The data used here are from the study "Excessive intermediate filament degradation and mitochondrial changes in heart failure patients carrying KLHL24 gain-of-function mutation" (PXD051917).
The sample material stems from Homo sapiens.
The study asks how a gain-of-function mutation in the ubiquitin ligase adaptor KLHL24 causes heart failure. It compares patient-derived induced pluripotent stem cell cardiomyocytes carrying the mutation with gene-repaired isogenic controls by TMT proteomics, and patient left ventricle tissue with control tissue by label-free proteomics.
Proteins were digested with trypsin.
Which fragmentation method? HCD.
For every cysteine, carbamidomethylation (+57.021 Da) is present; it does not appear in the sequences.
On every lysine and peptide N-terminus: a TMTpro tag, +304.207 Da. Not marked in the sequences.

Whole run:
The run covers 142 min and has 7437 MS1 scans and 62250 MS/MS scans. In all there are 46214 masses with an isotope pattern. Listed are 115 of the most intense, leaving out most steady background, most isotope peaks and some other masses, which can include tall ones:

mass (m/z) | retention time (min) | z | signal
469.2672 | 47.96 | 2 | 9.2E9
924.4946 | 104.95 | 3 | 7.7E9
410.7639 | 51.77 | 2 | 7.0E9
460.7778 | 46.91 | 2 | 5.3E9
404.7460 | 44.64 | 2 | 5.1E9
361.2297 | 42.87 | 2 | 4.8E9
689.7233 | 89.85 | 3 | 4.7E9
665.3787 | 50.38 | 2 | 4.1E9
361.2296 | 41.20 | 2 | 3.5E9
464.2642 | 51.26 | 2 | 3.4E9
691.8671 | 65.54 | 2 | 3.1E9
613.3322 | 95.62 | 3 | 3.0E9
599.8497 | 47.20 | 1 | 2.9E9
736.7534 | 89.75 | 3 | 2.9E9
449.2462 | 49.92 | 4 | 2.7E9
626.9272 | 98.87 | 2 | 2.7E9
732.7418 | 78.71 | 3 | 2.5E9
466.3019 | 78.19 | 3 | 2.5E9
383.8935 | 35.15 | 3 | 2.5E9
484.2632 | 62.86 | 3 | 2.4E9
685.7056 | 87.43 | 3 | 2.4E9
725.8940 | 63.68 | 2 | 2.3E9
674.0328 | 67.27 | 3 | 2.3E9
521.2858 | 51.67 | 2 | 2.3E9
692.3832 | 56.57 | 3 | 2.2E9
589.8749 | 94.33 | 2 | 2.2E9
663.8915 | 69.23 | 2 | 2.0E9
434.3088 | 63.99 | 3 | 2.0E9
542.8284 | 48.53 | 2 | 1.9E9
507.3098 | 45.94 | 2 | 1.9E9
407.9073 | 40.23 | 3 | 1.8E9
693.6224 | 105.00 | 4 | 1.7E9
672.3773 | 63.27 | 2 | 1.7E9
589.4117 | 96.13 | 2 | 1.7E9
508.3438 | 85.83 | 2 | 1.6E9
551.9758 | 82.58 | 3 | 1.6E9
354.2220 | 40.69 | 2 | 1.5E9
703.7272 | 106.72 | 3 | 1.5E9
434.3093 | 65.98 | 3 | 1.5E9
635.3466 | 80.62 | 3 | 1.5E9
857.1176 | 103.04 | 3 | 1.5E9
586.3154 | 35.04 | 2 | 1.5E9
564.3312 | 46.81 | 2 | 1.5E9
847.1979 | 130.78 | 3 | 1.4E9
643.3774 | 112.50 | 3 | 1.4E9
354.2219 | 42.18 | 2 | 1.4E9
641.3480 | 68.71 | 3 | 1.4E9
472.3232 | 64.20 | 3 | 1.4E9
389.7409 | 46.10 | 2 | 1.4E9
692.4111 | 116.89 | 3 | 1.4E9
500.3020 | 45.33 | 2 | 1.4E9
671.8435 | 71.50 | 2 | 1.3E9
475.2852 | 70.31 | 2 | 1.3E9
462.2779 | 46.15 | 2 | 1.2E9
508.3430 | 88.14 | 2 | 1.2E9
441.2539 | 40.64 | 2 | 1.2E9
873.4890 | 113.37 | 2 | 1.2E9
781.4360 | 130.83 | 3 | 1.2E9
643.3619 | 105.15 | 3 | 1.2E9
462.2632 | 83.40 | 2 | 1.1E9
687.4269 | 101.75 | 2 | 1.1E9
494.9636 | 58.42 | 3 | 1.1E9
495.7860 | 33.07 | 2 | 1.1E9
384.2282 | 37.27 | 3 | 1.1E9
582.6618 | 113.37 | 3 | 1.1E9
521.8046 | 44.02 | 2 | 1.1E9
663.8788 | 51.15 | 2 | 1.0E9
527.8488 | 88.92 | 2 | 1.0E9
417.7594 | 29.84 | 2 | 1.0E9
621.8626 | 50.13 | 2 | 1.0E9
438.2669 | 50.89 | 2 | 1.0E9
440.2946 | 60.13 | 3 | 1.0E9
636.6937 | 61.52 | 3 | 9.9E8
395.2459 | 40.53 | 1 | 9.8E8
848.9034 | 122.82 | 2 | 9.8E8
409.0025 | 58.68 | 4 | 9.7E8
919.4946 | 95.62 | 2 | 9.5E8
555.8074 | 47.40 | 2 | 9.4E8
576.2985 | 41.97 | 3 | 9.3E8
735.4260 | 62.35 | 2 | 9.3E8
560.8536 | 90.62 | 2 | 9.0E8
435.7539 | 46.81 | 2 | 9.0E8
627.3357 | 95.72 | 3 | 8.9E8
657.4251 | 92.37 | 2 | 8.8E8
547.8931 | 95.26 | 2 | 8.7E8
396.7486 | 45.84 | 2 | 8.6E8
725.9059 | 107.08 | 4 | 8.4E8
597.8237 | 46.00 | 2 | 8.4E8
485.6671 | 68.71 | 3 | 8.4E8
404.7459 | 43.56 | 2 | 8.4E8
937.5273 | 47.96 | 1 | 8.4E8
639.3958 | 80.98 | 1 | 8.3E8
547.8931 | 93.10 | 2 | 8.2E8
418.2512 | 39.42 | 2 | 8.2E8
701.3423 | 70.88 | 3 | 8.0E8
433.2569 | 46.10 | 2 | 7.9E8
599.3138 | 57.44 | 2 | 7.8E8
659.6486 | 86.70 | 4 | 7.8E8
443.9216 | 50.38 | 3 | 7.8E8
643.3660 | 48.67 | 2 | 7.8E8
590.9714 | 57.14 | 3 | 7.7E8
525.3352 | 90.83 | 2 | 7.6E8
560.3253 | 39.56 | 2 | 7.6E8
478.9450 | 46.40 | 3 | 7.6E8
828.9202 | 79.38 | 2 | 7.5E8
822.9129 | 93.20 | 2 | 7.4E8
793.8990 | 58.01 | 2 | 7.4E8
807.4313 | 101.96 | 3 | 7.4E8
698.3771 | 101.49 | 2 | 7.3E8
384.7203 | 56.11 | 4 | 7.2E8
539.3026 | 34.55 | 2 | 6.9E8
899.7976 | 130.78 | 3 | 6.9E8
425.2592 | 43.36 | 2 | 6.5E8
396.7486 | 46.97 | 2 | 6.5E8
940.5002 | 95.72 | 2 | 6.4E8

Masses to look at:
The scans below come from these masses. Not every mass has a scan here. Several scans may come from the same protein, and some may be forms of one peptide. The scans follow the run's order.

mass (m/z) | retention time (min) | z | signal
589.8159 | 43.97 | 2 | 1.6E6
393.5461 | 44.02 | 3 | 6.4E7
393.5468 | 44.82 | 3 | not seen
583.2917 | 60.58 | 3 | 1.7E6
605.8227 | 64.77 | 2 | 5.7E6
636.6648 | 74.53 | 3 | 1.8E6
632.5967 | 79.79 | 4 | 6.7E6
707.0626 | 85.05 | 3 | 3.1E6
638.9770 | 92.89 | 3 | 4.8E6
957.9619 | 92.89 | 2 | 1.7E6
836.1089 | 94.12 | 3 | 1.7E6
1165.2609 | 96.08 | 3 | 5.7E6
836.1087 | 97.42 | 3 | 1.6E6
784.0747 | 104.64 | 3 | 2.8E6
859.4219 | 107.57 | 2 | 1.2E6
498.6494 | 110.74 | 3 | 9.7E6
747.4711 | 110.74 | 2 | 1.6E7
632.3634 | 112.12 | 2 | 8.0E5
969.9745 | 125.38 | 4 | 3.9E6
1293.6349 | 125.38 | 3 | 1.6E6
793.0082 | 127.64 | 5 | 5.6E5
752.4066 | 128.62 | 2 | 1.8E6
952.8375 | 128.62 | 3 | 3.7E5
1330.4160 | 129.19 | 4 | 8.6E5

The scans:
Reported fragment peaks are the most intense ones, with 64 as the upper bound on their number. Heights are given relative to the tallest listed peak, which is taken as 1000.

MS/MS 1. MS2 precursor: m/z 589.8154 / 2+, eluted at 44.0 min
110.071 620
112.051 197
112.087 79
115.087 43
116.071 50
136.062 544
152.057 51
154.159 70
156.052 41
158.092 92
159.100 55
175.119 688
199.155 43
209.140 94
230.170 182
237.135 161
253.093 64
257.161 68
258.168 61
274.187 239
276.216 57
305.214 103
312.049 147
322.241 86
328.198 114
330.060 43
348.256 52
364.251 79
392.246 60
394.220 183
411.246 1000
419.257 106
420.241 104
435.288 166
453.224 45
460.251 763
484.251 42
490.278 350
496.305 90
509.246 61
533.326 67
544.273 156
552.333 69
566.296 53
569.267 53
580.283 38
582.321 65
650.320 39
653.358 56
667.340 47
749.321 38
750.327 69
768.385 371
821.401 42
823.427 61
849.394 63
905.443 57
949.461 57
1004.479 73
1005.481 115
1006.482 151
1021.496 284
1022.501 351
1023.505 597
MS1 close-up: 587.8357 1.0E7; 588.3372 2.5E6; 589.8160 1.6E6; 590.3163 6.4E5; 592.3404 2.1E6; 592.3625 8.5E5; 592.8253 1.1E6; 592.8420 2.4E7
Putative IDs:
1. NYADHVR	0.99
Source protein: Oxaloacetate tautomerase FAHD1, mitochondrial (FAHD1, Q6P587)
Peak identities: 110.07 is imm. H | 112.09 is imm. R-NH3 | 158.09 is y1-NH3 | 175.12 is y1 | 257.16 is y2-NH3 | 274.19 is y2 | 305.21 is intact tag | 394.22 is y3-NH3 | 411.25 is y3 | 419.26 is b1 | 453.22 is b5^2 | 509.25 is y4-NH3 | 580.28 is y5-NH3 | 582.32 is b2 | 653.36 is b3 | 768.39 is b4 | 905.44 is b5

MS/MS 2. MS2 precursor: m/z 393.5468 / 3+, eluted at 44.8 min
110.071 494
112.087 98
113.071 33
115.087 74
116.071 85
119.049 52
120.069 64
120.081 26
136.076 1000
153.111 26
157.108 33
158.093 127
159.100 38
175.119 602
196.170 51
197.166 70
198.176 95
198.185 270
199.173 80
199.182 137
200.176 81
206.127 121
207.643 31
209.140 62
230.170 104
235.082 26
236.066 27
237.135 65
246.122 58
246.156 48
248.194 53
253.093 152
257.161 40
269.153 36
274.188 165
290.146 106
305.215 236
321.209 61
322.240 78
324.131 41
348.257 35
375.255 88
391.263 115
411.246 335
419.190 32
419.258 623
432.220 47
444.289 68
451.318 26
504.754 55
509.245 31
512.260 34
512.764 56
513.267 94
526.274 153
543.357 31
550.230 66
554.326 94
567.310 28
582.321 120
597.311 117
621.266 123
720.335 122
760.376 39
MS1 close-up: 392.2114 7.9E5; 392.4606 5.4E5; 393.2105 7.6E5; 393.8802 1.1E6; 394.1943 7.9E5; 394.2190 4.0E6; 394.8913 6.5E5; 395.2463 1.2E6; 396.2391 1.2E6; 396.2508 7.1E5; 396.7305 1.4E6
The same neutral mass as scan 1, in a different charge state. Recurring here: scan 1's b1, b2, y1, y2 and y3.
Putative IDs:
1. NYADHVR	0.99
Source protein: Oxaloacetate tautomerase FAHD1, mitochondrial (FAHD1, Q6P587)
Peak identities: 110.07 is imm. H | 112.09 is imm. R-NH3 | 136.08 is imm. Y | 157.11 is y1-H2O | 158.09 is y1-NH3 | 175.12 is y1 | 206.13 is y3^2 | 209.14 is int. HV-CO | 237.14 is int. HV | 253.09 is int. DH | 257.16 is y2-NH3 | 274.19 is y2 | 305.22 is intact tag | 324.13 is int. ADH | 391.26 is a1 | 411.25 is y3 | 419.26 is b1 | 509.25 is y4-NH3 | 526.27 is y4 | 554.33 is a2 | 582.32 is b2 | 597.31 is y5 | 760.38 is y6

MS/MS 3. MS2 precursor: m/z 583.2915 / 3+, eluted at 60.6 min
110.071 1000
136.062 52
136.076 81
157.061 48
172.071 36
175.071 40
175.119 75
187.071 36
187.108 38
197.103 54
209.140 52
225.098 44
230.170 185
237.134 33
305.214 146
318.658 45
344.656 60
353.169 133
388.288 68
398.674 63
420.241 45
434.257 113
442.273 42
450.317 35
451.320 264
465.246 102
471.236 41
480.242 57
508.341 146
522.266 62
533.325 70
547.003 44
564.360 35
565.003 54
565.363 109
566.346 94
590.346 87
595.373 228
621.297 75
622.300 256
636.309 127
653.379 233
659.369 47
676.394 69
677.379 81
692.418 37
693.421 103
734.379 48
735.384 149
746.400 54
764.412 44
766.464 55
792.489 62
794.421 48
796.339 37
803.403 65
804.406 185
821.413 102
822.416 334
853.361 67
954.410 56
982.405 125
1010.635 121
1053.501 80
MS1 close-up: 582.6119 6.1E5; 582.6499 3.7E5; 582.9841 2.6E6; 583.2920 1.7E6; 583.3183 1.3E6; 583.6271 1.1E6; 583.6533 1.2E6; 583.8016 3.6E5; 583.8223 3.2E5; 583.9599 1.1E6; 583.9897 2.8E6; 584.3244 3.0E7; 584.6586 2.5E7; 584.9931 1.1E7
Putative IDs:
1. CGNCGEISDK	0.99
Source protein: CXXC motif containing zinc binding protein (CZIB, Q9NWV4)
Peak identities: 305.21 is intact tag | 451.32 is y1 | 465.25 is b1 | 522.27 is b2 | 566.35 is y2 | 636.31 is b3 | 653.38 is y3 | 766.46 is y4 | 796.34 is b4 | 853.36 is b5 | 954.41 is a6 | 982.41 is b6
Probably co-isolated: EVGSSSSDVSGK [z=3] - 508.34 is y2 | 533.33 is b2 | 590.35 is b3 | 595.37 is y3 | 677.38 is b4 | 764.41 is b5 | 1053.50 is b8

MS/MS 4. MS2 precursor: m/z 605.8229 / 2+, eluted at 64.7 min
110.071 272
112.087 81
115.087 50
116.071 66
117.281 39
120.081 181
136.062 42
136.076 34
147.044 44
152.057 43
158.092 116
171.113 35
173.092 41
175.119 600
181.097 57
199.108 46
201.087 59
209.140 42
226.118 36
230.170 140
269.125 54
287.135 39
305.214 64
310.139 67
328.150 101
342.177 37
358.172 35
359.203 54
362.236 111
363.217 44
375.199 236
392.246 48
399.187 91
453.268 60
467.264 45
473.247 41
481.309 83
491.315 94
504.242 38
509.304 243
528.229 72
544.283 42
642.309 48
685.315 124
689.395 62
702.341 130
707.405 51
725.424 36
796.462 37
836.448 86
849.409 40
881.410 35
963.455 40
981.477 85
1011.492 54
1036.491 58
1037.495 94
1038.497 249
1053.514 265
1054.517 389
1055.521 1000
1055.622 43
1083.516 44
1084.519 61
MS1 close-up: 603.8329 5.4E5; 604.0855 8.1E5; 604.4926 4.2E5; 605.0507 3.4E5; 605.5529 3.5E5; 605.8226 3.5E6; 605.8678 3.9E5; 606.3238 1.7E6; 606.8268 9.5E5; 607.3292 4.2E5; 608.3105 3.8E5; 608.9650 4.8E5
Putative IDs:
1. GFPTEAER	0.98
Source protein: Tetratricopeptide repeat protein 27 (TTC27, Q6P3X3)
Peak identities: 112.09 is imm. R-NH3 | 120.08 is imm. F | 158.09 is y1-NH3 | 175.12 is y1 | 287.14 is y2-NH3 | 305.21 is intact tag | 310.14 is int. PTE-H2O | 328.15 is int. PTE | 358.17 is y3-NH3 | 362.24 is b1 | 375.20 is y3 | 399.19 is int. PTEA | 481.31 is a2 | 504.24 is y4 | 509.30 is b2 | 528.23 is int. PTEAE | 685.32 is y6-NH3 | 689.40 is b4-H2O | 702.34 is y6 | 707.41 is b4 | 836.45 is b5 | 849.41 is y7

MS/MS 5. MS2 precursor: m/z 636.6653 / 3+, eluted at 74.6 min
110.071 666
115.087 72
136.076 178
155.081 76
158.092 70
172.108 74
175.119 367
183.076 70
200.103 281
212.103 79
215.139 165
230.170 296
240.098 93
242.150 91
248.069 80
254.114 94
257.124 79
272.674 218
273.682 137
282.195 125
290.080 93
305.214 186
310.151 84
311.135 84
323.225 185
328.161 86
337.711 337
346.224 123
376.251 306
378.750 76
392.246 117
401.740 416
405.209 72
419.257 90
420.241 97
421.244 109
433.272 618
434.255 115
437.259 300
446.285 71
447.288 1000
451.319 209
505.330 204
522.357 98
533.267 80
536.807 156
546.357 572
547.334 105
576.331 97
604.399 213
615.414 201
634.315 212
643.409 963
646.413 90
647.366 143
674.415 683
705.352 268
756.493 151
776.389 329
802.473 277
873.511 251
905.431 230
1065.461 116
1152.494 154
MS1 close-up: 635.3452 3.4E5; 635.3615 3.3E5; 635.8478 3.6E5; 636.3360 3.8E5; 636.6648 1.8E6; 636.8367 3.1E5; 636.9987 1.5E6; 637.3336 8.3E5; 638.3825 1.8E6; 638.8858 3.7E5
Putative IDs:
1. AAPVLSCEAATQTER	0.99
Source protein: Endosomal transmembrane epsin interactor 1 (ENTREP1, Q15884)
Peak identities: 158.09 is y1-NH3 | 175.12 is y1 | 305.21 is intact tag | 376.25 is b1 | 405.21 is y3 | 447.29 is b2 | 533.27 is y4 | 615.41 is a4 | 634.32 is y5 | 643.41 is b4 | 705.35 is y6 | 756.49 is b5 | 776.39 is y7 | 905.43 is y8 | 1065.46 is y9 | 1152.49 is y10

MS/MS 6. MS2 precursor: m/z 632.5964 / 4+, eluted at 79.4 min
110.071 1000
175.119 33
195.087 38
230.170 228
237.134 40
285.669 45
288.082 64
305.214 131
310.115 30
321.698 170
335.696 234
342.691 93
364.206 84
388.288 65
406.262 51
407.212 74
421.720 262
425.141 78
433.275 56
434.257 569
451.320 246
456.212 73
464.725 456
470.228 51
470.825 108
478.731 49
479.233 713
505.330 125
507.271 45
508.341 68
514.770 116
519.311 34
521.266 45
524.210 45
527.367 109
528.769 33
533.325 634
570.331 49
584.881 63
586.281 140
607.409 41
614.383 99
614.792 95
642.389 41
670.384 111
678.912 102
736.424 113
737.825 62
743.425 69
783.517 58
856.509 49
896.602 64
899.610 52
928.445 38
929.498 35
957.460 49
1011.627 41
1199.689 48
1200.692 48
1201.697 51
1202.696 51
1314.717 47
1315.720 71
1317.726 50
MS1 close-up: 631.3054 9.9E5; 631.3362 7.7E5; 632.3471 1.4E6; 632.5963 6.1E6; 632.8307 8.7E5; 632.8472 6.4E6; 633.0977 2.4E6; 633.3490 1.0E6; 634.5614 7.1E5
Putative IDs:
1. EVHGN(deam)DVDGMDLGKK	0.98
Source protein: Myozenin-2 (MYOZ2, Q9NPC6)
Peak identities: 110.07 is imm. H | 195.09 is int. HG | 237.13 is int. VH | 288.08 is int. GN(deam)D | 305.21 is intact tag | 310.12 is int. HGN(deam) | 335.70 is b3^2 | 364.21 is b4^2 | 406.26 is a1 | 421.72 is b5^2 | 425.14 is int. HGN(deam)D | 434.26 is b1 | 451.32 is y1 | 470.23 is b6-H2O^2 | 470.83 is y3^2 | 479.23 is b6^2 | 505.33 is a2 | 527.37 is y4^2 | 528.77 is b7^2 | 533.33 is b2 | 584.88 is y5^2 | 586.28 is b8^2 | 614.79 is b9^2 | 642.39 is a3 | 670.38 is b3 | 678.91 is y7^2 | 736.42 is y8^2 | 737.83 is b11^2 | 929.50 is y12^2 | 957.46 is b6

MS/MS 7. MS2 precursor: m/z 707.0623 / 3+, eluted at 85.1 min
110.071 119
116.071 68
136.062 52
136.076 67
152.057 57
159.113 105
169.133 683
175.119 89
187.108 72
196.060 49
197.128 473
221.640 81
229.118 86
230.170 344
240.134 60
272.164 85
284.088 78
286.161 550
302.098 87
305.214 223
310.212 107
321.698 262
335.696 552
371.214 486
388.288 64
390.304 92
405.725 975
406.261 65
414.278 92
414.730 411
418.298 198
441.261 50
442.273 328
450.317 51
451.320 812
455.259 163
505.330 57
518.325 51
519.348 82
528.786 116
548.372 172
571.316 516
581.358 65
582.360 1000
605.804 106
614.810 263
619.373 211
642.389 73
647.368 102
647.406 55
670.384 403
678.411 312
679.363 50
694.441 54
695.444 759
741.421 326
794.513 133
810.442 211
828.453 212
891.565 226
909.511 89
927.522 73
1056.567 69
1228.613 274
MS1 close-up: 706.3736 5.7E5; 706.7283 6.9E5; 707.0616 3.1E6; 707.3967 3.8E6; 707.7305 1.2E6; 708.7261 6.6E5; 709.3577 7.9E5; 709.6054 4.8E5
Putative IDs:
1. HEVASVEGDPVIMK	0.99
Source protein: Nondiscriminating glutamyl-tRNA synthetase EARS2, mitochondrial (EARS2, Q5JPH6)
Peak identities: 110.07 is imm. H | 159.11 is int. SV-CO | 169.13 is int. PV-CO | 187.11 is int. SV | 197.13 is int. PV | 221.64 is b1^2 | 229.12 is int. EV | 284.09 is int. EGD-H2O | 286.16 is b2^2 | 302.10 is int. EGD | 305.21 is intact tag | 310.21 is int. PVI | 335.70 is b3^2 | 371.21 is b4^2 | 405.73 is b5-H2O^2 | 414.28 is a1 | 414.73 is b5^2 | 442.27 is b1 | 451.32 is y1 | 455.26 is b6-H2O^2 | 528.79 is b7^2 | 571.32 is b2 | 582.36 is y2 | 605.80 is b9-H2O^2 | 614.81 is b9^2 | 642.39 is a3 | 670.38 is b3 | 695.44 is y3 | 741.42 is b4 | 794.51 is y4 | 810.44 is b5-H2O | 828.45 is b5 | 891.57 is y5 | 909.51 is b6-H2O | 927.52 is b6 | 1056.57 is b7 | 1228.61 is b9

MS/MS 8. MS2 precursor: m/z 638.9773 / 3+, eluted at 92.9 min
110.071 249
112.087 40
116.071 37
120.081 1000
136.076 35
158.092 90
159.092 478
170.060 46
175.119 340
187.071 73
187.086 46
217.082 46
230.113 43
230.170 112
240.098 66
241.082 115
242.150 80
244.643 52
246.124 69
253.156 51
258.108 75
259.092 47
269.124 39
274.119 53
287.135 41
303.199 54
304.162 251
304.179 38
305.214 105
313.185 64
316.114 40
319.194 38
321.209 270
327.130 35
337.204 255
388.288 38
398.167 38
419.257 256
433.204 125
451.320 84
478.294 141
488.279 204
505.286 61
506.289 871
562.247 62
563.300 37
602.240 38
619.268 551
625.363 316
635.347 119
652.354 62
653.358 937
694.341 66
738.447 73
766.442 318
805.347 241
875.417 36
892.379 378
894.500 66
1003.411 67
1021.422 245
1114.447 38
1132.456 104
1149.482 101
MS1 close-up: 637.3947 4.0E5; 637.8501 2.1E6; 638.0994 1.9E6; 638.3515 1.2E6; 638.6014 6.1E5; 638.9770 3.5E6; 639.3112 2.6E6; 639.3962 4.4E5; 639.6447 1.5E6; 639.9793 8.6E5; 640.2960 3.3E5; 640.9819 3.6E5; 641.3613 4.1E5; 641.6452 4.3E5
Putative IDs:
1. NSFLQESWGEEER	0.99
Source protein: Galectin-8 (LGALS8, O00214)
Peak identities: 112.09 is imm. R-NH3 | 120.08 is imm. F | 158.09 is y1-NH3 | 159.09 is imm. W | 175.12 is y1 | 187.07 is int. GE | 217.08 is int. ES | 230.11 is int. QE-CO | 240.10 is int. QE-H2O | 241.08 is int. EE-H2O | 242.15 is int. LQ | 246.12 is int. SW-CO | 258.11 is int. QE | 259.09 is int. EE | 274.12 is int. SW | 287.14 is y2-NH3 | 304.16 is y2 | 305.21 is intact tag | 316.11 is int. GEE | 419.26 is b1 | 433.20 is y3 | 478.29 is a2 | 488.28 is b2-H2O | 506.29 is b2 | 562.25 is y4 | 602.24 is y5-NH3 | 619.27 is y5 | 625.36 is a3 | 635.35 is b3-H2O | 653.36 is b3 | 738.45 is a4 | 766.44 is b4 | 805.35 is y6 | 892.38 is y7 | 894.50 is b5 | 1003.41 is y8-H2O | 1021.42 is y8 | 1132.46 is y9-NH3 | 1149.48 is y9

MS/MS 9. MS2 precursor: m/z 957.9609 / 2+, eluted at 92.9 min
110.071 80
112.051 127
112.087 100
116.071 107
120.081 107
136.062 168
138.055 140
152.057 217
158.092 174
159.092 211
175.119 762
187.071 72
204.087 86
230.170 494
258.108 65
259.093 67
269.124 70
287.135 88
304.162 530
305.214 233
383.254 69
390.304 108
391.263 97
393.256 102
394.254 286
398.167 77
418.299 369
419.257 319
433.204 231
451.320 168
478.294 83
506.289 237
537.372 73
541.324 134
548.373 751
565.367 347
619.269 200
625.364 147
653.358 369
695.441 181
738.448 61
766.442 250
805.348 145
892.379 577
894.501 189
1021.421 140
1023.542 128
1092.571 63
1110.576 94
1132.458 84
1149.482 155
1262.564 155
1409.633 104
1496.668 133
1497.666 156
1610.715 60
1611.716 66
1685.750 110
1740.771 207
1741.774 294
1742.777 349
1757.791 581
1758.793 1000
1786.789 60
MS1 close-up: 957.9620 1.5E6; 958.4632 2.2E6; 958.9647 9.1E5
Same neutral mass as scan 8, in a different charge state and at about the same time. The peaks in common include that scan's y1, y2, y3, y5, y6, y7, y8 and y9.
Putative IDs:
1. NSFLQESWGEEER	0.99
Source protein: Galectin-8 (LGALS8, O00214)
Peak identities: 112.09 is imm. R-NH3 | 120.08 is imm. F | 158.09 is y1-NH3 | 159.09 is imm. W | 175.12 is y1 | 187.07 is int. GE | 258.11 is int. QE | 259.09 is int. EE | 287.14 is y2-NH3 | 304.16 is y2 | 305.21 is intact tag | 391.26 is a1 | 419.26 is b1 | 433.20 is y3 | 478.29 is a2 | 506.29 is b2 | 619.27 is y5 | 625.36 is a3 | 653.36 is b3 | 738.45 is a4 | 766.44 is b4 | 805.35 is y6 | 892.38 is y7 | 894.50 is b5 | 1021.42 is y8 | 1023.54 is b6 | 1092.57 is b7-H2O | 1110.58 is b7 | 1132.46 is y9-NH3 | 1149.48 is y9 | 1262.56 is y10 | 1409.63 is y11 | 1496.67 is y12 | 1497.67 is y12+i

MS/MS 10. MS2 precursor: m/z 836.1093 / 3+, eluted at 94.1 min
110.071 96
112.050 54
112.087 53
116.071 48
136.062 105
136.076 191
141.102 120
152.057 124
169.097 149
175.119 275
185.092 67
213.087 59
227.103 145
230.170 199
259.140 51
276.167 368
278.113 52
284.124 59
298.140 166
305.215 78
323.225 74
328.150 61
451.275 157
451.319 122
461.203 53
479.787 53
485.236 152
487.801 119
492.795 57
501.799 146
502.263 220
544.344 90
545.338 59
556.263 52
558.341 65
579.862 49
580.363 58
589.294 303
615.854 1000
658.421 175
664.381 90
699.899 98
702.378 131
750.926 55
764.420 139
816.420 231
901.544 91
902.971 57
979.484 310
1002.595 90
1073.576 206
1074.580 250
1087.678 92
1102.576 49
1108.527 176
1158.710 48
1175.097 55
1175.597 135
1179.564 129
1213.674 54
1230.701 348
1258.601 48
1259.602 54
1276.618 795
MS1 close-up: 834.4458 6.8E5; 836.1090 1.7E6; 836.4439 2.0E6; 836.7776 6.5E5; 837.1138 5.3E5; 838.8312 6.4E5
Putative IDs:
1. RTLPETLDPAEYNISPETR	0.99
Source protein: NADH dehydrogenase [ubiquinone] 1 beta subcomplex subunit 4 (NDUFB4, O95168)
Peak identities: 112.09 is imm. R-NH3 | 136.08 is imm. Y | 141.10 is int. PA-CO | 169.10 is int. PA | 175.12 is y1 | 185.09 is int. SP | 213.09 is int. DP | 227.10 is int. PE | 259.14 is y2-NH3 | 276.17 is y2 | 278.11 is int. YN | 284.12 is int. DPA | 298.14 is int. PAE | 305.22 is intact tag | 328.15 is int. PET | 451.28 is b5^2 | 461.20 is int. PAEY | 485.24 is y4-NH3 | 492.80 is b6-H2O^2 | 501.80 is b6^2 | 502.26 is y4 | 545.34 is b2-NH3 | 556.26 is int. PETLD | 558.34 is b7^2 | 589.29 is y5 | 615.85 is b8^2 | 658.42 is b3-NH3 | 664.38 is b9^2 | 699.90 is b10^2 | 702.38 is y6 | 764.42 is b11^2 | 816.42 is y7 | 901.54 is b5 | 902.97 is b13^2 | 979.48 is y8 | 1002.60 is b6 | 1108.53 is y9 | 1179.56 is y10 | 1213.67 is b8-NH3 | 1230.70 is b8 | 1258.60 is y11-H2O | 1259.60 is y11-NH3 | 1276.62 is y11

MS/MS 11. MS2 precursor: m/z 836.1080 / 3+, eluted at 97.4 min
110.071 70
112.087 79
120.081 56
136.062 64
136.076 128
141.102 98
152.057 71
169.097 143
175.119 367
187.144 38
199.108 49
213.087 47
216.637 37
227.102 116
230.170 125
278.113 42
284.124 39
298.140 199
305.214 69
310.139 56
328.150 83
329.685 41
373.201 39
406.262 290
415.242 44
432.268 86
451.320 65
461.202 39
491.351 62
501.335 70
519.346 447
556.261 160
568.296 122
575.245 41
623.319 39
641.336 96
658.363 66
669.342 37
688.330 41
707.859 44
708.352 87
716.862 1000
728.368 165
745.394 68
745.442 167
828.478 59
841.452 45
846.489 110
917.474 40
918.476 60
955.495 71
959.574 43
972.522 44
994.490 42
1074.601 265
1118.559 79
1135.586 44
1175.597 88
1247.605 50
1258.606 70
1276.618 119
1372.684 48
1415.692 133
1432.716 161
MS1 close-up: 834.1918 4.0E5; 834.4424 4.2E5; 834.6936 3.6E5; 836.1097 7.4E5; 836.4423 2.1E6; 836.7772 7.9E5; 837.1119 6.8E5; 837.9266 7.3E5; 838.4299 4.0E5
Putative IDs:
1. TLPETLDPAEYNISPETRR	0.99
Source protein: NADH dehydrogenase [ubiquinone] 1 beta subcomplex subunit 4 (NDUFB4, O95168)
Peak identities: 112.09 is imm. R-NH3 | 136.08 is imm. Y | 141.10 is int. PA-CO | 169.10 is int. PA | 175.12 is y1 | 199.11 is int. PE-CO | 213.09 is int. DP | 216.64 is y3^2 | 227.10 is int. PE | 278.11 is int. YN | 284.12 is int. DPA | 298.14 is int. PAE | 305.21 is intact tag | 310.14 is int. PET-H2O | 328.15 is int. PET | 329.69 is y5^2 | 373.20 is y6^2 | 406.26 is b1 | 415.24 is y3-NH3 | 432.27 is y3 | 461.20 is int. PAEY | 491.35 is a2 | 501.34 is b2-H2O | 519.35 is b2 | 556.26 is int. PETLD | 568.30 is y9^2 | 575.25 is int. PAEYN | 641.34 is y5-NH3 | 658.36 is y5 | 688.33 is int. PAEYNI | 707.86 is y12-H2O^2 | 708.35 is y12-NH3^2 | 716.86 is y12^2 | 728.37 is y6-NH3 | 745.39 is y6 | 745.44 is b4 | 828.48 is b5-H2O | 841.45 is y7-NH3 | 846.49 is b5 | 955.50 is y8-NH3 | 959.57 is b6 | 972.52 is y8 | 994.49 is y17^2 | 1074.60 is b7 | 1118.56 is y9-NH3 | 1135.59 is y9 | 1247.61 is y10-NH3 | 1415.69 is y12-NH3 | 1432.72 is y12

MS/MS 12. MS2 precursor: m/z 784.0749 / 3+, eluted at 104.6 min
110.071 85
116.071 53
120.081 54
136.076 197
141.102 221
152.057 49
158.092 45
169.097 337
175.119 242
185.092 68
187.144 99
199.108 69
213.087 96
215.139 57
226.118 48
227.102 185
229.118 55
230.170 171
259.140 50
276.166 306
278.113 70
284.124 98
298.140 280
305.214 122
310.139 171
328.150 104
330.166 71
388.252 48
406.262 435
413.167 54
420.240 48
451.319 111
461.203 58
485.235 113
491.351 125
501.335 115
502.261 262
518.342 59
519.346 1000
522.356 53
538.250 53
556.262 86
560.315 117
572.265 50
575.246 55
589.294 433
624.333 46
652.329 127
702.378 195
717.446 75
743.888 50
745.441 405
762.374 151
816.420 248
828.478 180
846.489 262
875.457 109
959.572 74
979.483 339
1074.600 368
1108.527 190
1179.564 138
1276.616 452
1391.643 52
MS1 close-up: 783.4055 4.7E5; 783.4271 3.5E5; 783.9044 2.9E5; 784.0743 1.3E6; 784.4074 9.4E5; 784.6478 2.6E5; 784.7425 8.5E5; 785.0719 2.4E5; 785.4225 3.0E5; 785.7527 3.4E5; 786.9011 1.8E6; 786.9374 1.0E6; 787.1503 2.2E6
Compared with scan 11, this peptide measures about 156.10 Da lighter. Recurring here: scan 11's b1, b2, b4, b5, b6, b7 and y1. Moved by the same mass: that scan's y3 to 276.17 (y2 here), y5 to 502.26 (y4 here), y6 to 589.29 (y5 here), y8 to 816.42 (y7 here), y9 to 979.48 (y8 here).
Putative IDs:
1. TLPETLDPAEYNISPETR	0.99
Source protein: NADH dehydrogenase [ubiquinone] 1 beta subcomplex subunit 4 (NDUFB4, O95168)
Peak identities: 136.08 is imm. Y | 141.10 is int. PA-CO | 158.09 is y1-NH3 | 169.10 is int. PA | 175.12 is y1 | 185.09 is int. SP | 187.14 is int. TL-CO | 199.11 is int. PE-CO | 213.09 is int. DP | 215.14 is int. TL | 227.10 is int. PE | 229.12 is int. LD | 259.14 is y2-NH3 | 276.17 is y2 | 278.11 is int. YN | 284.12 is int. DPA | 298.14 is int. PAE | 305.21 is intact tag | 310.14 is int. PET-H2O | 328.15 is int. PET | 330.17 is int. TLD | 406.26 is b1 | 413.17 is int. DPAE | 461.20 is int. PAEY | 485.24 is y4-NH3 | 491.35 is a2 | 501.34 is b2-H2O | 502.26 is y4 | 519.35 is b2 | 556.26 is int. PETLD | 572.27 is y5-NH3 | 575.25 is int. PAEYN | 589.29 is y5 | 702.38 is y6 | 717.45 is a4 | 745.44 is b4 | 816.42 is y7 | 828.48 is b5-H2O | 846.49 is b5 | 959.57 is b6 | 979.48 is y8 | 1074.60 is b7 | 1108.53 is y9 | 1179.56 is y10 | 1276.62 is y11 | 1391.64 is y12

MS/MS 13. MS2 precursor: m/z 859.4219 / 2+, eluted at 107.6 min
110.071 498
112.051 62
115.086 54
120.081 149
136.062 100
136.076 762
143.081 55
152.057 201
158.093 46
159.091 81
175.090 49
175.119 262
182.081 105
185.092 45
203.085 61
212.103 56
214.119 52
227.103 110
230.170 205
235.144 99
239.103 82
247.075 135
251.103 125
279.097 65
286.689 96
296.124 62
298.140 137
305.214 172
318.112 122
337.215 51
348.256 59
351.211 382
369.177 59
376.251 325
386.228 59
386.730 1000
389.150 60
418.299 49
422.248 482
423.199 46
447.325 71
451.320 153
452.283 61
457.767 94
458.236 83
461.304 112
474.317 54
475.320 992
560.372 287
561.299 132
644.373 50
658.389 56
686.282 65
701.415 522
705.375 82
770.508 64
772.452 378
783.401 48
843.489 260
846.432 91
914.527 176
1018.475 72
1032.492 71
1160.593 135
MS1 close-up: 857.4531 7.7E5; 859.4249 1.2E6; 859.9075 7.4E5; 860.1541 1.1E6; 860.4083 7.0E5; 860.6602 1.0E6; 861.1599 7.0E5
Putative IDs:
1. AVPEAAAMDYVGGY	0.99
Source protein: Oxaloacetate tautomerase FAHD1, mitochondrial (FAHD1, Q6P587)
Peak identities: 136.08 is imm. Y | 182.08 is y1 | 214.12 is int. AAA | 239.10 is y2 | 296.12 is y3 | 298.14 is int. PEA | 305.21 is intact tag | 318.11 is int. AMD | 348.26 is a1 | 369.18 is int. PEAA | 376.25 is b1 | 389.15 is int. AAMD | 447.33 is a2 | 475.32 is b2 | 701.42 is b4 | 772.45 is b5 | 843.49 is b6 | 914.53 is b7 | 1160.59 is b9

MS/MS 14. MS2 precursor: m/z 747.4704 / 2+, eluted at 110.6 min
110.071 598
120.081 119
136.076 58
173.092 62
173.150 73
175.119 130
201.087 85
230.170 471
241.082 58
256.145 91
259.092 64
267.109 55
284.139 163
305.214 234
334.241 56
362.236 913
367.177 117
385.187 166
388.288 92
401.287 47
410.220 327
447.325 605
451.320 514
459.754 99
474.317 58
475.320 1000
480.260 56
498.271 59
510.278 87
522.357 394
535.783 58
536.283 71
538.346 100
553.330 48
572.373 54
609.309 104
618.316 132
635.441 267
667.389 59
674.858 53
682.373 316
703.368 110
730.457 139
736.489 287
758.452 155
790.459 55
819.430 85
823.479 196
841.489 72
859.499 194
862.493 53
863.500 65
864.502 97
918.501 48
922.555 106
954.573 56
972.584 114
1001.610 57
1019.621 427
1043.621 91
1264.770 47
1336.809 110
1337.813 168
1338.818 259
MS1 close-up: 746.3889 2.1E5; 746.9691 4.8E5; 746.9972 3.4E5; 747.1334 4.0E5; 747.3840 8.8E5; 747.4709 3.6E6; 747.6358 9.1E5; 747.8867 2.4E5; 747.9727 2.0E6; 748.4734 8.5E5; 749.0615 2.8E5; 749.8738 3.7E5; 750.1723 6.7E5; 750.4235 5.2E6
Putative IDs:
1. GLPWTLAK	0.99
Source protein: Oxaloacetate tautomerase FAHD1, mitochondrial (FAHD1, Q6P587)
Peak identities: 256.15 is int. PW-CO | 284.14 is int. PW | 305.21 is intact tag | 334.24 is a1 | 362.24 is b1 | 367.18 is int. PWT-H2O | 385.19 is int. PWT | 447.33 is a2 | 451.32 is y1 | 475.32 is b2 | 498.27 is int. LPWT | 522.36 is y2 | 572.37 is b3 | 635.44 is y3 | 730.46 is a4 | 736.49 is y4 | 758.45 is b4 | 841.49 is b5-H2O | 859.50 is b5 | 954.57 is b6-H2O | 972.58 is b6 | 1001.61 is y6-H2O | 1019.62 is y6 | 1043.62 is b7
Probably co-isolated: TFEHVTSEIGAEEAEEVGVEHLLR [z=4] - 175.12 is y1 | 401.29 is y3 | 538.35 is y4 | 553.33 is b2 | 667.39 is y5 | 682.37 is b3 | 819.43 is b4 | 823.48 is y7 | 918.50 is b5

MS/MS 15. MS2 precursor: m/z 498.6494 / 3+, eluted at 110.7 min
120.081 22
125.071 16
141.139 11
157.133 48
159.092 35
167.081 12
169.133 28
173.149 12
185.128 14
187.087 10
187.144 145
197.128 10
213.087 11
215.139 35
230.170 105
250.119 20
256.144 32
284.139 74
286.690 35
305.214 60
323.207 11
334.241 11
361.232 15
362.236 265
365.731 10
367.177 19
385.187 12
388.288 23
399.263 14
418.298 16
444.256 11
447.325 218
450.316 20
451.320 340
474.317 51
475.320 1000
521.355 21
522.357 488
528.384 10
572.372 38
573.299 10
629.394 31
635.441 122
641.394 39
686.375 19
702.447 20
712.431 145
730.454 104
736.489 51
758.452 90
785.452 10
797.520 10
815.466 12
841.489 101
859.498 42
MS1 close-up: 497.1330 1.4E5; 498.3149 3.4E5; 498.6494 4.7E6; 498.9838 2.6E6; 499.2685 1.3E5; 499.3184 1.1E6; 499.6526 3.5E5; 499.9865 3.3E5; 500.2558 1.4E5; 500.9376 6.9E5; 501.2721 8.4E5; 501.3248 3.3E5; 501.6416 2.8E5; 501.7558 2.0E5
Same neutral mass as scan 14, in a different charge state and at about the same time. Shared peaks include scan 14's b2, b3, b4, b5, y1, y2, y3 and y4.
Putative IDs:
1. GLPWTLAK	0.99
Source protein: Oxaloacetate tautomerase FAHD1, mitochondrial (FAHD1, Q6P587)
Peak identities: 157.13 is int. LA-CO | 159.09 is imm. W | 185.13 is int. LA | 187.14 is int. TL-CO | 197.13 is int. TL-H2O | 215.14 is int. TL | 256.14 is int. PW-CO | 284.14 is int. PW | 305.21 is intact tag | 334.24 is a1 | 362.24 is b1 | 367.18 is int. PWT-H2O | 385.19 is int. PWT | 447.33 is a2 | 451.32 is y1 | 475.32 is b2 | 522.36 is y2 | 572.37 is b3 | 635.44 is y3 | 730.45 is a4 | 736.49 is y4 | 758.45 is b4 | 841.49 is b5-H2O | 859.50 is b5

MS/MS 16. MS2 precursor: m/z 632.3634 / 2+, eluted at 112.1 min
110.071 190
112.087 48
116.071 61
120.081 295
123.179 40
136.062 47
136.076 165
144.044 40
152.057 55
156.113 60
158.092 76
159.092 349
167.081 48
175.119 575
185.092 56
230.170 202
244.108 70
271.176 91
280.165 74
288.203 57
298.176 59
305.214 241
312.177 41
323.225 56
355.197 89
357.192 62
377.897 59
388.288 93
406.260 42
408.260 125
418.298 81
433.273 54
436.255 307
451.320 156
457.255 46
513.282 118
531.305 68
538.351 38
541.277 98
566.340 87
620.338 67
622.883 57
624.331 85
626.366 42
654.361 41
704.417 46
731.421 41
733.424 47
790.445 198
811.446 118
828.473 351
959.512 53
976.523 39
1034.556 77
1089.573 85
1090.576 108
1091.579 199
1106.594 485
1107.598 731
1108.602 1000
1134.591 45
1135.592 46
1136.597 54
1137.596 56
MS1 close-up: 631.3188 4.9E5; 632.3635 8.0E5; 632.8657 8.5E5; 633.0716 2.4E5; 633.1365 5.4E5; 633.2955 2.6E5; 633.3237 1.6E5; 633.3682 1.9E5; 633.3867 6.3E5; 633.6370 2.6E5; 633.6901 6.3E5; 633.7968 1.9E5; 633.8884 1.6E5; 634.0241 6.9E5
Putative IDs:
1. MPSLGWLR	0.99
Source protein: BCL2/adenovirus E1B 19 kDa protein-interacting protein 2 (BNIP2, Q12982)
Peak identities: 112.09 is imm. R-NH3 | 158.09 is y1-NH3 | 159.09 is imm. W | 175.12 is y1 | 271.18 is y2-NH3 | 280.17 is int. PSL-H2O | 288.20 is y2 | 298.18 is int. PSL | 305.21 is intact tag | 355.20 is int. PSLG | 357.19 is int. LGW | 408.26 is a1 | 436.26 is b1 | 457.26 is y3-NH3 | 531.31 is y4 | 541.28 is int. PSLGW | 620.34 is b3 | 654.36 is int. PSLGWL | 731.42 is y6 | 733.42 is b4 | 790.45 is b5 | 811.45 is y7-NH3 | 828.47 is y7 | 976.52 is b6

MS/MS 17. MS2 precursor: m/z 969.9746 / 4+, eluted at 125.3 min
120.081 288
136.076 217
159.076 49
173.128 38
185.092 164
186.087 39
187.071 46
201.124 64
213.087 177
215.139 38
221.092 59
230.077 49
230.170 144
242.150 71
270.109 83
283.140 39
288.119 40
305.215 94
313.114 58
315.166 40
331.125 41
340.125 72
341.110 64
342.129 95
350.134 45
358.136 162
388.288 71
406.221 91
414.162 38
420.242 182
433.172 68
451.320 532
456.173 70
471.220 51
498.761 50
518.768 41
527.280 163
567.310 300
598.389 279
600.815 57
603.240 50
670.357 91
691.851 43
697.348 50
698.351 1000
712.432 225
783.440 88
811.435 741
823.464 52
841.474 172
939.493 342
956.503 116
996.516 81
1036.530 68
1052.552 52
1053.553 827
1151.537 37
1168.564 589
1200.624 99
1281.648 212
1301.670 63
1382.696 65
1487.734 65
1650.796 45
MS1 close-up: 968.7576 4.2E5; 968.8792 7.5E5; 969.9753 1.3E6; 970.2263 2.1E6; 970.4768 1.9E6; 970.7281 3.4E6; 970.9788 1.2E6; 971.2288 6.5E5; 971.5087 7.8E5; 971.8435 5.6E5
Putative IDs:
1. DFMIQGGDITTGDGTGGVSIYGETFPDENFK	0.99
Source protein: Peptidyl-prolyl cis-trans isomerase C (PPIC, P45877)
Peak identities: 120.08 is imm. F | 136.08 is imm. Y | 159.08 is int. TG | 173.13 is int. SI-CO | 185.09 is int. PD-CO | 186.09 is int. QG | 187.07 is int. GE | 201.12 is int. SI | 213.09 is int. PD | 215.14 is int. IT | 221.09 is int. YG | 230.08 is int. GGD | 242.15 is int. IQ | 270.11 is int. GET-H2O | 288.12 is int. GET | 305.22 is intact tag | 315.17 is int. TGGV | 331.13 is int. TGDG | 342.13 is int. PDE | 350.13 is int. YGE | 358.14 is int. QGGD | 420.24 is b1 | 451.32 is y1 | 456.17 is int. PDEN | 518.77 is y6-NH3^2 | 527.28 is y6^2 | 567.31 is b2 | 598.39 is y2 | 600.82 is y7^2 | 603.24 is int. PDENF | 670.36 is a3 | 698.35 is b3 | 712.43 is y3 | 783.44 is a4 | 811.44 is b4 | 823.46 is y4-H2O | 841.47 is y4 | 939.49 is b5 | 956.50 is y5 | 996.52 is b6 | 1151.54 is b8-NH3 | 1168.56 is b8 | 1200.62 is y7 | 1281.65 is b9 | 1301.67 is y8 | 1382.70 is b10 | 1487.73 is y10 | 1650.80 is y11

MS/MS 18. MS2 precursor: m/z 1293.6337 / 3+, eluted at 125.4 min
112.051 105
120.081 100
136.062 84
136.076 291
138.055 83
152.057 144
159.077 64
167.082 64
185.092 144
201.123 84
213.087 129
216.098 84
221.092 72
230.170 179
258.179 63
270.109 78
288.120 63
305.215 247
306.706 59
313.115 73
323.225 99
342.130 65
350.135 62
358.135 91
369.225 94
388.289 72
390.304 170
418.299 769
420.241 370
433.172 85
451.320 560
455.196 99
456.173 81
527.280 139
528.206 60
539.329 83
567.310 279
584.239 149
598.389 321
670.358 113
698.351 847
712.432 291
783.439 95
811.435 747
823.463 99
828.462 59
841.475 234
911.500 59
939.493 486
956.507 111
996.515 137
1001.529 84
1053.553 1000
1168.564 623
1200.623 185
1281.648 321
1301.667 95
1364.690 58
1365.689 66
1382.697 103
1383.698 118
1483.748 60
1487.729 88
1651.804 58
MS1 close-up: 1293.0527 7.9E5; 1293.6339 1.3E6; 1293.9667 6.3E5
Putative IDs:
1. DFMIQGGDITTGDGTGGVSIYGETFPDENFK picked at isotope +2	0.99
Source protein: Peptidyl-prolyl cis-trans isomerase C (PPIC, P45877)
Peak identities: 120.08 is imm. F | 136.08 is imm. Y | 159.08 is int. TG | 185.09 is int. PD-CO | 201.12 is int. SI | 213.09 is int. PD | 216.10 is int. GTG | 221.09 is int. YG | 270.11 is int. GET-H2O | 288.12 is int. GET | 305.22 is intact tag | 342.13 is int. PDE | 350.14 is int. YGE | 358.14 is int. QGGD | 420.24 is b1 | 451.32 is y1 | 456.17 is int. PDEN | 527.28 is y6^2 | 567.31 is b2 | 598.39 is y2 | 670.36 is a3 | 698.35 is b3 | 712.43 is y3 | 783.44 is a4 | 811.44 is b4 | 823.46 is y4-H2O | 841.48 is y4 | 911.50 is a5 | 939.49 is b5 | 956.51 is y5 | 996.52 is b6 | 1168.56 is b8 | 1200.62 is y7 | 1281.65 is b9 | 1301.67 is y8 | 1364.69 is b10-H2O | 1365.69 is b10-H2O+i | 1382.70 is b10 | 1383.70 is b10+i | 1483.75 is b11 | 1487.73 is y10

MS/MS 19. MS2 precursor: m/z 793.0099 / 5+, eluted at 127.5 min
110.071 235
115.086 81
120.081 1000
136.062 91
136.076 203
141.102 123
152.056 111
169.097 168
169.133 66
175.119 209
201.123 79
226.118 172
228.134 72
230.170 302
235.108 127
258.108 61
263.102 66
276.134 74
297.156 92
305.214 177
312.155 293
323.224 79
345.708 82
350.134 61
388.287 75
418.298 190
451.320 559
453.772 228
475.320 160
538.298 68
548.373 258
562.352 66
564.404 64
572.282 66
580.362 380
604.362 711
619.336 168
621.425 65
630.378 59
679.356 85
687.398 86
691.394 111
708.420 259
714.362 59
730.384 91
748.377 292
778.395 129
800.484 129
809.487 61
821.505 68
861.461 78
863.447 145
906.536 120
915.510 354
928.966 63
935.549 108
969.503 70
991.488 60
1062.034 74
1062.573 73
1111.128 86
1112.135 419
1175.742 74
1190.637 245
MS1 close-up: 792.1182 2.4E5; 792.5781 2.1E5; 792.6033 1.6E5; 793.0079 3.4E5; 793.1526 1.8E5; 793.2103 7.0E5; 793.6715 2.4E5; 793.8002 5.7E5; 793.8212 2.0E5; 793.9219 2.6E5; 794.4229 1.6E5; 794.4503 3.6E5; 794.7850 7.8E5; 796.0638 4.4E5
Putative IDs:
1. GLEPVDFQPQAGFAAEGVESGTAFSDINLQEK picked at isotope +1	0.90
Source protein: CXXC motif containing zinc binding protein (CZIB, Q9NWV4)
Peak identities: 120.08 is imm. F | 226.12 is int. QP | 228.13 is int. IN | 235.11 is int. FS | 258.11 is int. QE | 263.10 is int. DF | 276.13 is int. FQ | 297.16 is int. PQA | 305.21 is intact tag | 312.16 is int. PVD | 345.71 is y3-H2O^2 | 350.13 is int. FSD | 451.32 is y1 | 475.32 is b2 | 562.35 is y2-H2O | 572.28 is int. PQAGFA | 580.36 is y2 | 604.36 is b3 | 691.39 is y3-NH3 | 708.42 is y3 | 800.48 is b5 | 821.51 is y4 | 915.51 is b6 | 935.55 is y5 | 1062.57 is b7 | 1190.64 is b8

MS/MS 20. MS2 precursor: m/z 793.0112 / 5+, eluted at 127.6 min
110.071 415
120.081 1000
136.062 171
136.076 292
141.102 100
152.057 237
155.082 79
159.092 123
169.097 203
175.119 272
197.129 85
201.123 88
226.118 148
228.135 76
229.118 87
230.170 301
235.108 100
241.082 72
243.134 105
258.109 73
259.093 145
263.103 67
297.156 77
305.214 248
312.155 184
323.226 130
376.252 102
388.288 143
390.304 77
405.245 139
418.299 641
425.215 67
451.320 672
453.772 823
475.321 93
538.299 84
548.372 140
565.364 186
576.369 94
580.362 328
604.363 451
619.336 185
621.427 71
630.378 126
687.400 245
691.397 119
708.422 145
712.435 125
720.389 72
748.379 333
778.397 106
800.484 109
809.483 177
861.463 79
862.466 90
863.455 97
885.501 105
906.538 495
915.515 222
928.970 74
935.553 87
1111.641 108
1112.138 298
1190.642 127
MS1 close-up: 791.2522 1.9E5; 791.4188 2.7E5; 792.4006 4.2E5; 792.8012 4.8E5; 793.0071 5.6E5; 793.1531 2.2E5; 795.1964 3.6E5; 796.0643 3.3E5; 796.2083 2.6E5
Putative IDs:
1. GLEPVDFQPQAGFAAEGVESGTAFSDINLQEK picked at isotope +1	0.90
Source protein: CXXC motif containing zinc binding protein (CZIB, Q9NWV4)
Peak identities: 120.08 is imm. F | 258.11 is int. AEG | 297.16 is int. PQA | 305.21 is intact tag | 312.16 is int. PVD | 425.22 is int. QPQA | 451.32 is y1 | 475.32 is b2 | 576.37 is a3 | 580.36 is y2 | 604.36 is b3 | 691.40 is y3-NH3 | 708.42 is y3 | 800.48 is b5 | 915.52 is b6 | 935.55 is y5 | 1190.64 is b8

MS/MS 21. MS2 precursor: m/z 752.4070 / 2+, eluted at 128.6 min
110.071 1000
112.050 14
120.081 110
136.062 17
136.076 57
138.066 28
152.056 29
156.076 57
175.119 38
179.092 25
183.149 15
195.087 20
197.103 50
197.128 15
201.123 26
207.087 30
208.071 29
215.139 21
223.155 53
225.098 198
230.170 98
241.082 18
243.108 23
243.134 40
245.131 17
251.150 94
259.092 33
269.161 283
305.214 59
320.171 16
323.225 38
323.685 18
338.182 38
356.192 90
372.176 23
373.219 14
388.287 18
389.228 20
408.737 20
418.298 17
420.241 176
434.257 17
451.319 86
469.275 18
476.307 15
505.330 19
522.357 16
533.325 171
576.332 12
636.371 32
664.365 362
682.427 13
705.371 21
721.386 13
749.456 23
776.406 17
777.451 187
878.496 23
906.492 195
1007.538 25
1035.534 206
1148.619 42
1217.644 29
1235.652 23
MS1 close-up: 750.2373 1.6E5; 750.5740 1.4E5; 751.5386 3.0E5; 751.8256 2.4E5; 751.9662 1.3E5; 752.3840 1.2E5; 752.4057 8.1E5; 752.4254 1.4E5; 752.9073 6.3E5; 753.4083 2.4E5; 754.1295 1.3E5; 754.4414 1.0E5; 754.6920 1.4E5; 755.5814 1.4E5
Putative IDs:
1. DIMLEELSHL	0.99
Source protein: Myozenin-2 (MYOZ2, Q9NPC6)
Peak identities: 110.07 is imm. H | 197.10 is int. SH-CO | 201.12 is int. LS | 207.09 is int. SH-H2O | 215.14 is int. LE-CO | 225.10 is int. SH | 241.08 is int. EE-H2O | 243.13 is int. LE | 245.13 is int. IM | 251.15 is y2-H2O | 259.09 is int. EE | 269.16 is y2 | 305.21 is intact tag | 338.18 is y3-H2O | 356.19 is y3 | 372.18 is int. LEE | 420.24 is b1 | 469.28 is y4 | 505.33 is a2 | 533.33 is b2 | 636.37 is a3 | 664.37 is b3 | 749.46 is a4 | 777.45 is b4 | 878.50 is a5 | 906.49 is b5 | 1007.54 is a6 | 1035.53 is b6 | 1148.62 is b7 | 1217.64 is b8-H2O | 1235.65 is b8

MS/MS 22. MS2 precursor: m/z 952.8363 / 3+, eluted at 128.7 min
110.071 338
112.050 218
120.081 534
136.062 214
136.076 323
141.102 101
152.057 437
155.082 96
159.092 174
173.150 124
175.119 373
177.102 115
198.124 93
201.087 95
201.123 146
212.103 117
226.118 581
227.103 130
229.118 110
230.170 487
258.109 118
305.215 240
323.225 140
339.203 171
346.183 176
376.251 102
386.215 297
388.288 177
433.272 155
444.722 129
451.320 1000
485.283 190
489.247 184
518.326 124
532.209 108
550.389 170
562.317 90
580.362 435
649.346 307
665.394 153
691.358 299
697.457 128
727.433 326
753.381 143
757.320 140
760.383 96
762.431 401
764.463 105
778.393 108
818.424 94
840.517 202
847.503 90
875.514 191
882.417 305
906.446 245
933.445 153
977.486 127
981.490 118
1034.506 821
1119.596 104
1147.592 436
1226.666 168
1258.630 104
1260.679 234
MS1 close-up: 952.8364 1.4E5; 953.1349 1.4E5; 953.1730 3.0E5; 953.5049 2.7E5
Putative IDs:
1. QEESQAGIIPQLCEELFEK	0.99
Source protein: Kinesin-like protein KIF1B (KIF1B, O60333)
Peak identities: 120.08 is imm. F | 305.22 is intact tag | 339.20 is int. IPQ | 433.27 is b1 | 451.32 is y1 | 485.28 is y5^2 | 532.21 is int. LCEE | 562.32 is b2 | 580.36 is y2 | 691.36 is b3 | 727.43 is y3 | 757.32 is int. PQLCEE | 760.38 is b4-H2O | 778.39 is b4 | 840.52 is y4 | 906.45 is b5 | 977.49 is b6 | 1034.51 is b7 | 1119.60 is a8 | 1147.59 is b8 | 1258.63 is y7 | 1260.68 is b9

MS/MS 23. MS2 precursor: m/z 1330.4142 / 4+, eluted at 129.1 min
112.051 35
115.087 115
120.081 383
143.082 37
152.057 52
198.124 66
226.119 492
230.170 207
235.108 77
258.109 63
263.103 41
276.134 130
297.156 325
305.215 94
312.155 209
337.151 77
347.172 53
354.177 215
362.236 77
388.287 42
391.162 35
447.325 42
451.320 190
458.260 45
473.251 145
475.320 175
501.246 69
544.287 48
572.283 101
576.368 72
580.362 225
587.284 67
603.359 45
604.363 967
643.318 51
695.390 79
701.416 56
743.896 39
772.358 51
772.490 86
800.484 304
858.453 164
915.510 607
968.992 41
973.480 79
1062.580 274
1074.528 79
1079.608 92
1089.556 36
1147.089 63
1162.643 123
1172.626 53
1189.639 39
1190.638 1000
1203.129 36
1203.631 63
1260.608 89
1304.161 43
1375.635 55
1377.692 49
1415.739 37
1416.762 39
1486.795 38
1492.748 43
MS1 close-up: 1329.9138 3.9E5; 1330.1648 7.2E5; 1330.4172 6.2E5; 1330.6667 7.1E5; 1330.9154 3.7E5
Putative IDs:
1. GLEPVDFQPQAGFAAEGVESGTAFSDINLQEKDWTDYDEK picked at isotope +2	0.98
Source protein: CXXC motif containing zinc binding protein (CZIB, Q9NWV4)
Peak identities: 115.09 is int. AA-CO | 120.08 is imm. F | 143.08 is int. AA | 198.12 is int. QP-CO | 226.12 is int. QP | 235.11 is int. FS | 258.11 is int. QE | 263.10 is int. DF | 276.13 is int. FQ | 297.16 is int. PQA | 305.22 is intact tag | 312.16 is int. PVD | 347.17 is int. AGFA | 354.18 is int. QPQ | 362.24 is b1 | 391.16 is int. DFQ | 447.33 is a2 | 451.32 is y1 | 475.32 is b2 | 501.25 is int. FQPQ | 572.28 is int. PQAGFA | 576.37 is a3 | 580.36 is y2 | 587.28 is int. PVDFQ | 604.36 is b3 | 695.39 is y3 | 701.42 is b4 | 772.49 is a5 | 800.48 is b5 | 858.45 is y4 | 915.51 is b6 | 968.99 is y10^2 | 973.48 is y5 | 1062.58 is b7 | 1074.53 is y6 | 1089.56 is y12^2 | 1162.64 is a8 | 1172.63 is b8-H2O | 1190.64 is b8 | 1203.13 is y14^2 | 1203.63 is y14^2+i | 1260.61 is y7 | 1304.16 is y16^2 | 1375.64 is y8 | 1377.69 is y17^2 | 1415.74 is b10 | 1486.80 is b11

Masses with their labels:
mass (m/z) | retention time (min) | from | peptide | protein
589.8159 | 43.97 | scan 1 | NYADHVR | FAHD1
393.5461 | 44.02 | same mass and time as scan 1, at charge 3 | NYADHVR | FAHD1
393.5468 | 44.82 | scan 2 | NYADHVR | FAHD1
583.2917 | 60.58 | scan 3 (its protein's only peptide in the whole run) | CGNCGEISDK | CZIB (rests on one peptide)
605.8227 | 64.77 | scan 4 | GFPTEAER | TTC27
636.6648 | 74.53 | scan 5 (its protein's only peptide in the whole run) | AAPVLSCEAATQTER | ENTREP1 (rests on one peptide)
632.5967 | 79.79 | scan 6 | EVHGN(deam)DVDGMDLGKK | MYOZ2
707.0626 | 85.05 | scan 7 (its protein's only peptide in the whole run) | HEVASVEGDPVIMK | EARS2 (rests on one peptide)
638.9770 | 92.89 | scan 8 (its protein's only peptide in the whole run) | NSFLQESWGEEER | LGALS8 (rests on one peptide)
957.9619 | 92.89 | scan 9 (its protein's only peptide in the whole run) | NSFLQESWGEEER | LGALS8 (rests on one peptide)
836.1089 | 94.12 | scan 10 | RTLPETLDPAEYNISPETR | NDUFB4
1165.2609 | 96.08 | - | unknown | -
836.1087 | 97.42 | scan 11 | TLPETLDPAEYNISPETRR | NDUFB4
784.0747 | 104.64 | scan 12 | TLPETLDPAEYNISPETR | NDUFB4
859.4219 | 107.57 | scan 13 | AVPEAAAMDYVGGY | FAHD1
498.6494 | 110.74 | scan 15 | GLPWTLAK | FAHD1
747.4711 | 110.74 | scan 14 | GLPWTLAK | FAHD1
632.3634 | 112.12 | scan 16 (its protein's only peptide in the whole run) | MPSLGWLR | BNIP2 (rests on one peptide)
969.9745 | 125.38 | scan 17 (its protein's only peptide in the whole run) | DFMIQGGDITTGDGTGGVSIYGETFPDENFK | PPIC (rests on one peptide)
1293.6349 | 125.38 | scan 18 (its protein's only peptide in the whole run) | DFMIQGGDITTGDGTGGVSIYGETFPDENFK picked at isotope +2 | PPIC (rests on one peptide)
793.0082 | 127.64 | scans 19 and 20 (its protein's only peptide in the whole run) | GLEPVDFQPQAGFAAEGVESGTAFSDINLQEK picked at isotope +1 | CZIB (rests on one peptide)
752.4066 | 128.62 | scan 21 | DIMLEELSHL | MYOZ2
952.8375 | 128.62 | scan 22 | QEESQAGIIPQLCEELFEK | KIF1B
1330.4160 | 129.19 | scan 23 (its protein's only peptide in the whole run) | GLEPVDFQPQAGFAAEGVESGTAFSDINLQEKDWTDYDEK picked at isotope +2 | CZIB (rests on one peptide)

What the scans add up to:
- Scans 1, 2, 13, 14 and 15: 3 peptides of Oxaloacetate tautomerase FAHD1, mitochondrial (FAHD1, Q6P587). These scans cover residues 23-29, 81-94 and 113-120 of its 221 residues.
- Scans 3, 19, 20 and 23: 3 peptides of CXXC motif containing zinc binding protein (CZIB, Q9NWV4). These scans cover residues 33-42 and 104-143 of its 160 residues.
- Scans 6 and 21: 2 peptides of Myozenin-2 (MYOZ2, Q9NPC6). These scans cover residues 21-35 and 41-50 of its 264 residues.
- Scans 10, 11 and 12: 3 peptides of NADH dehydrogenase [ubiquinone] 1 beta subcomplex subunit 4 (NDUFB4, O95168). These scans cover residues 12-31 of its 129 residues.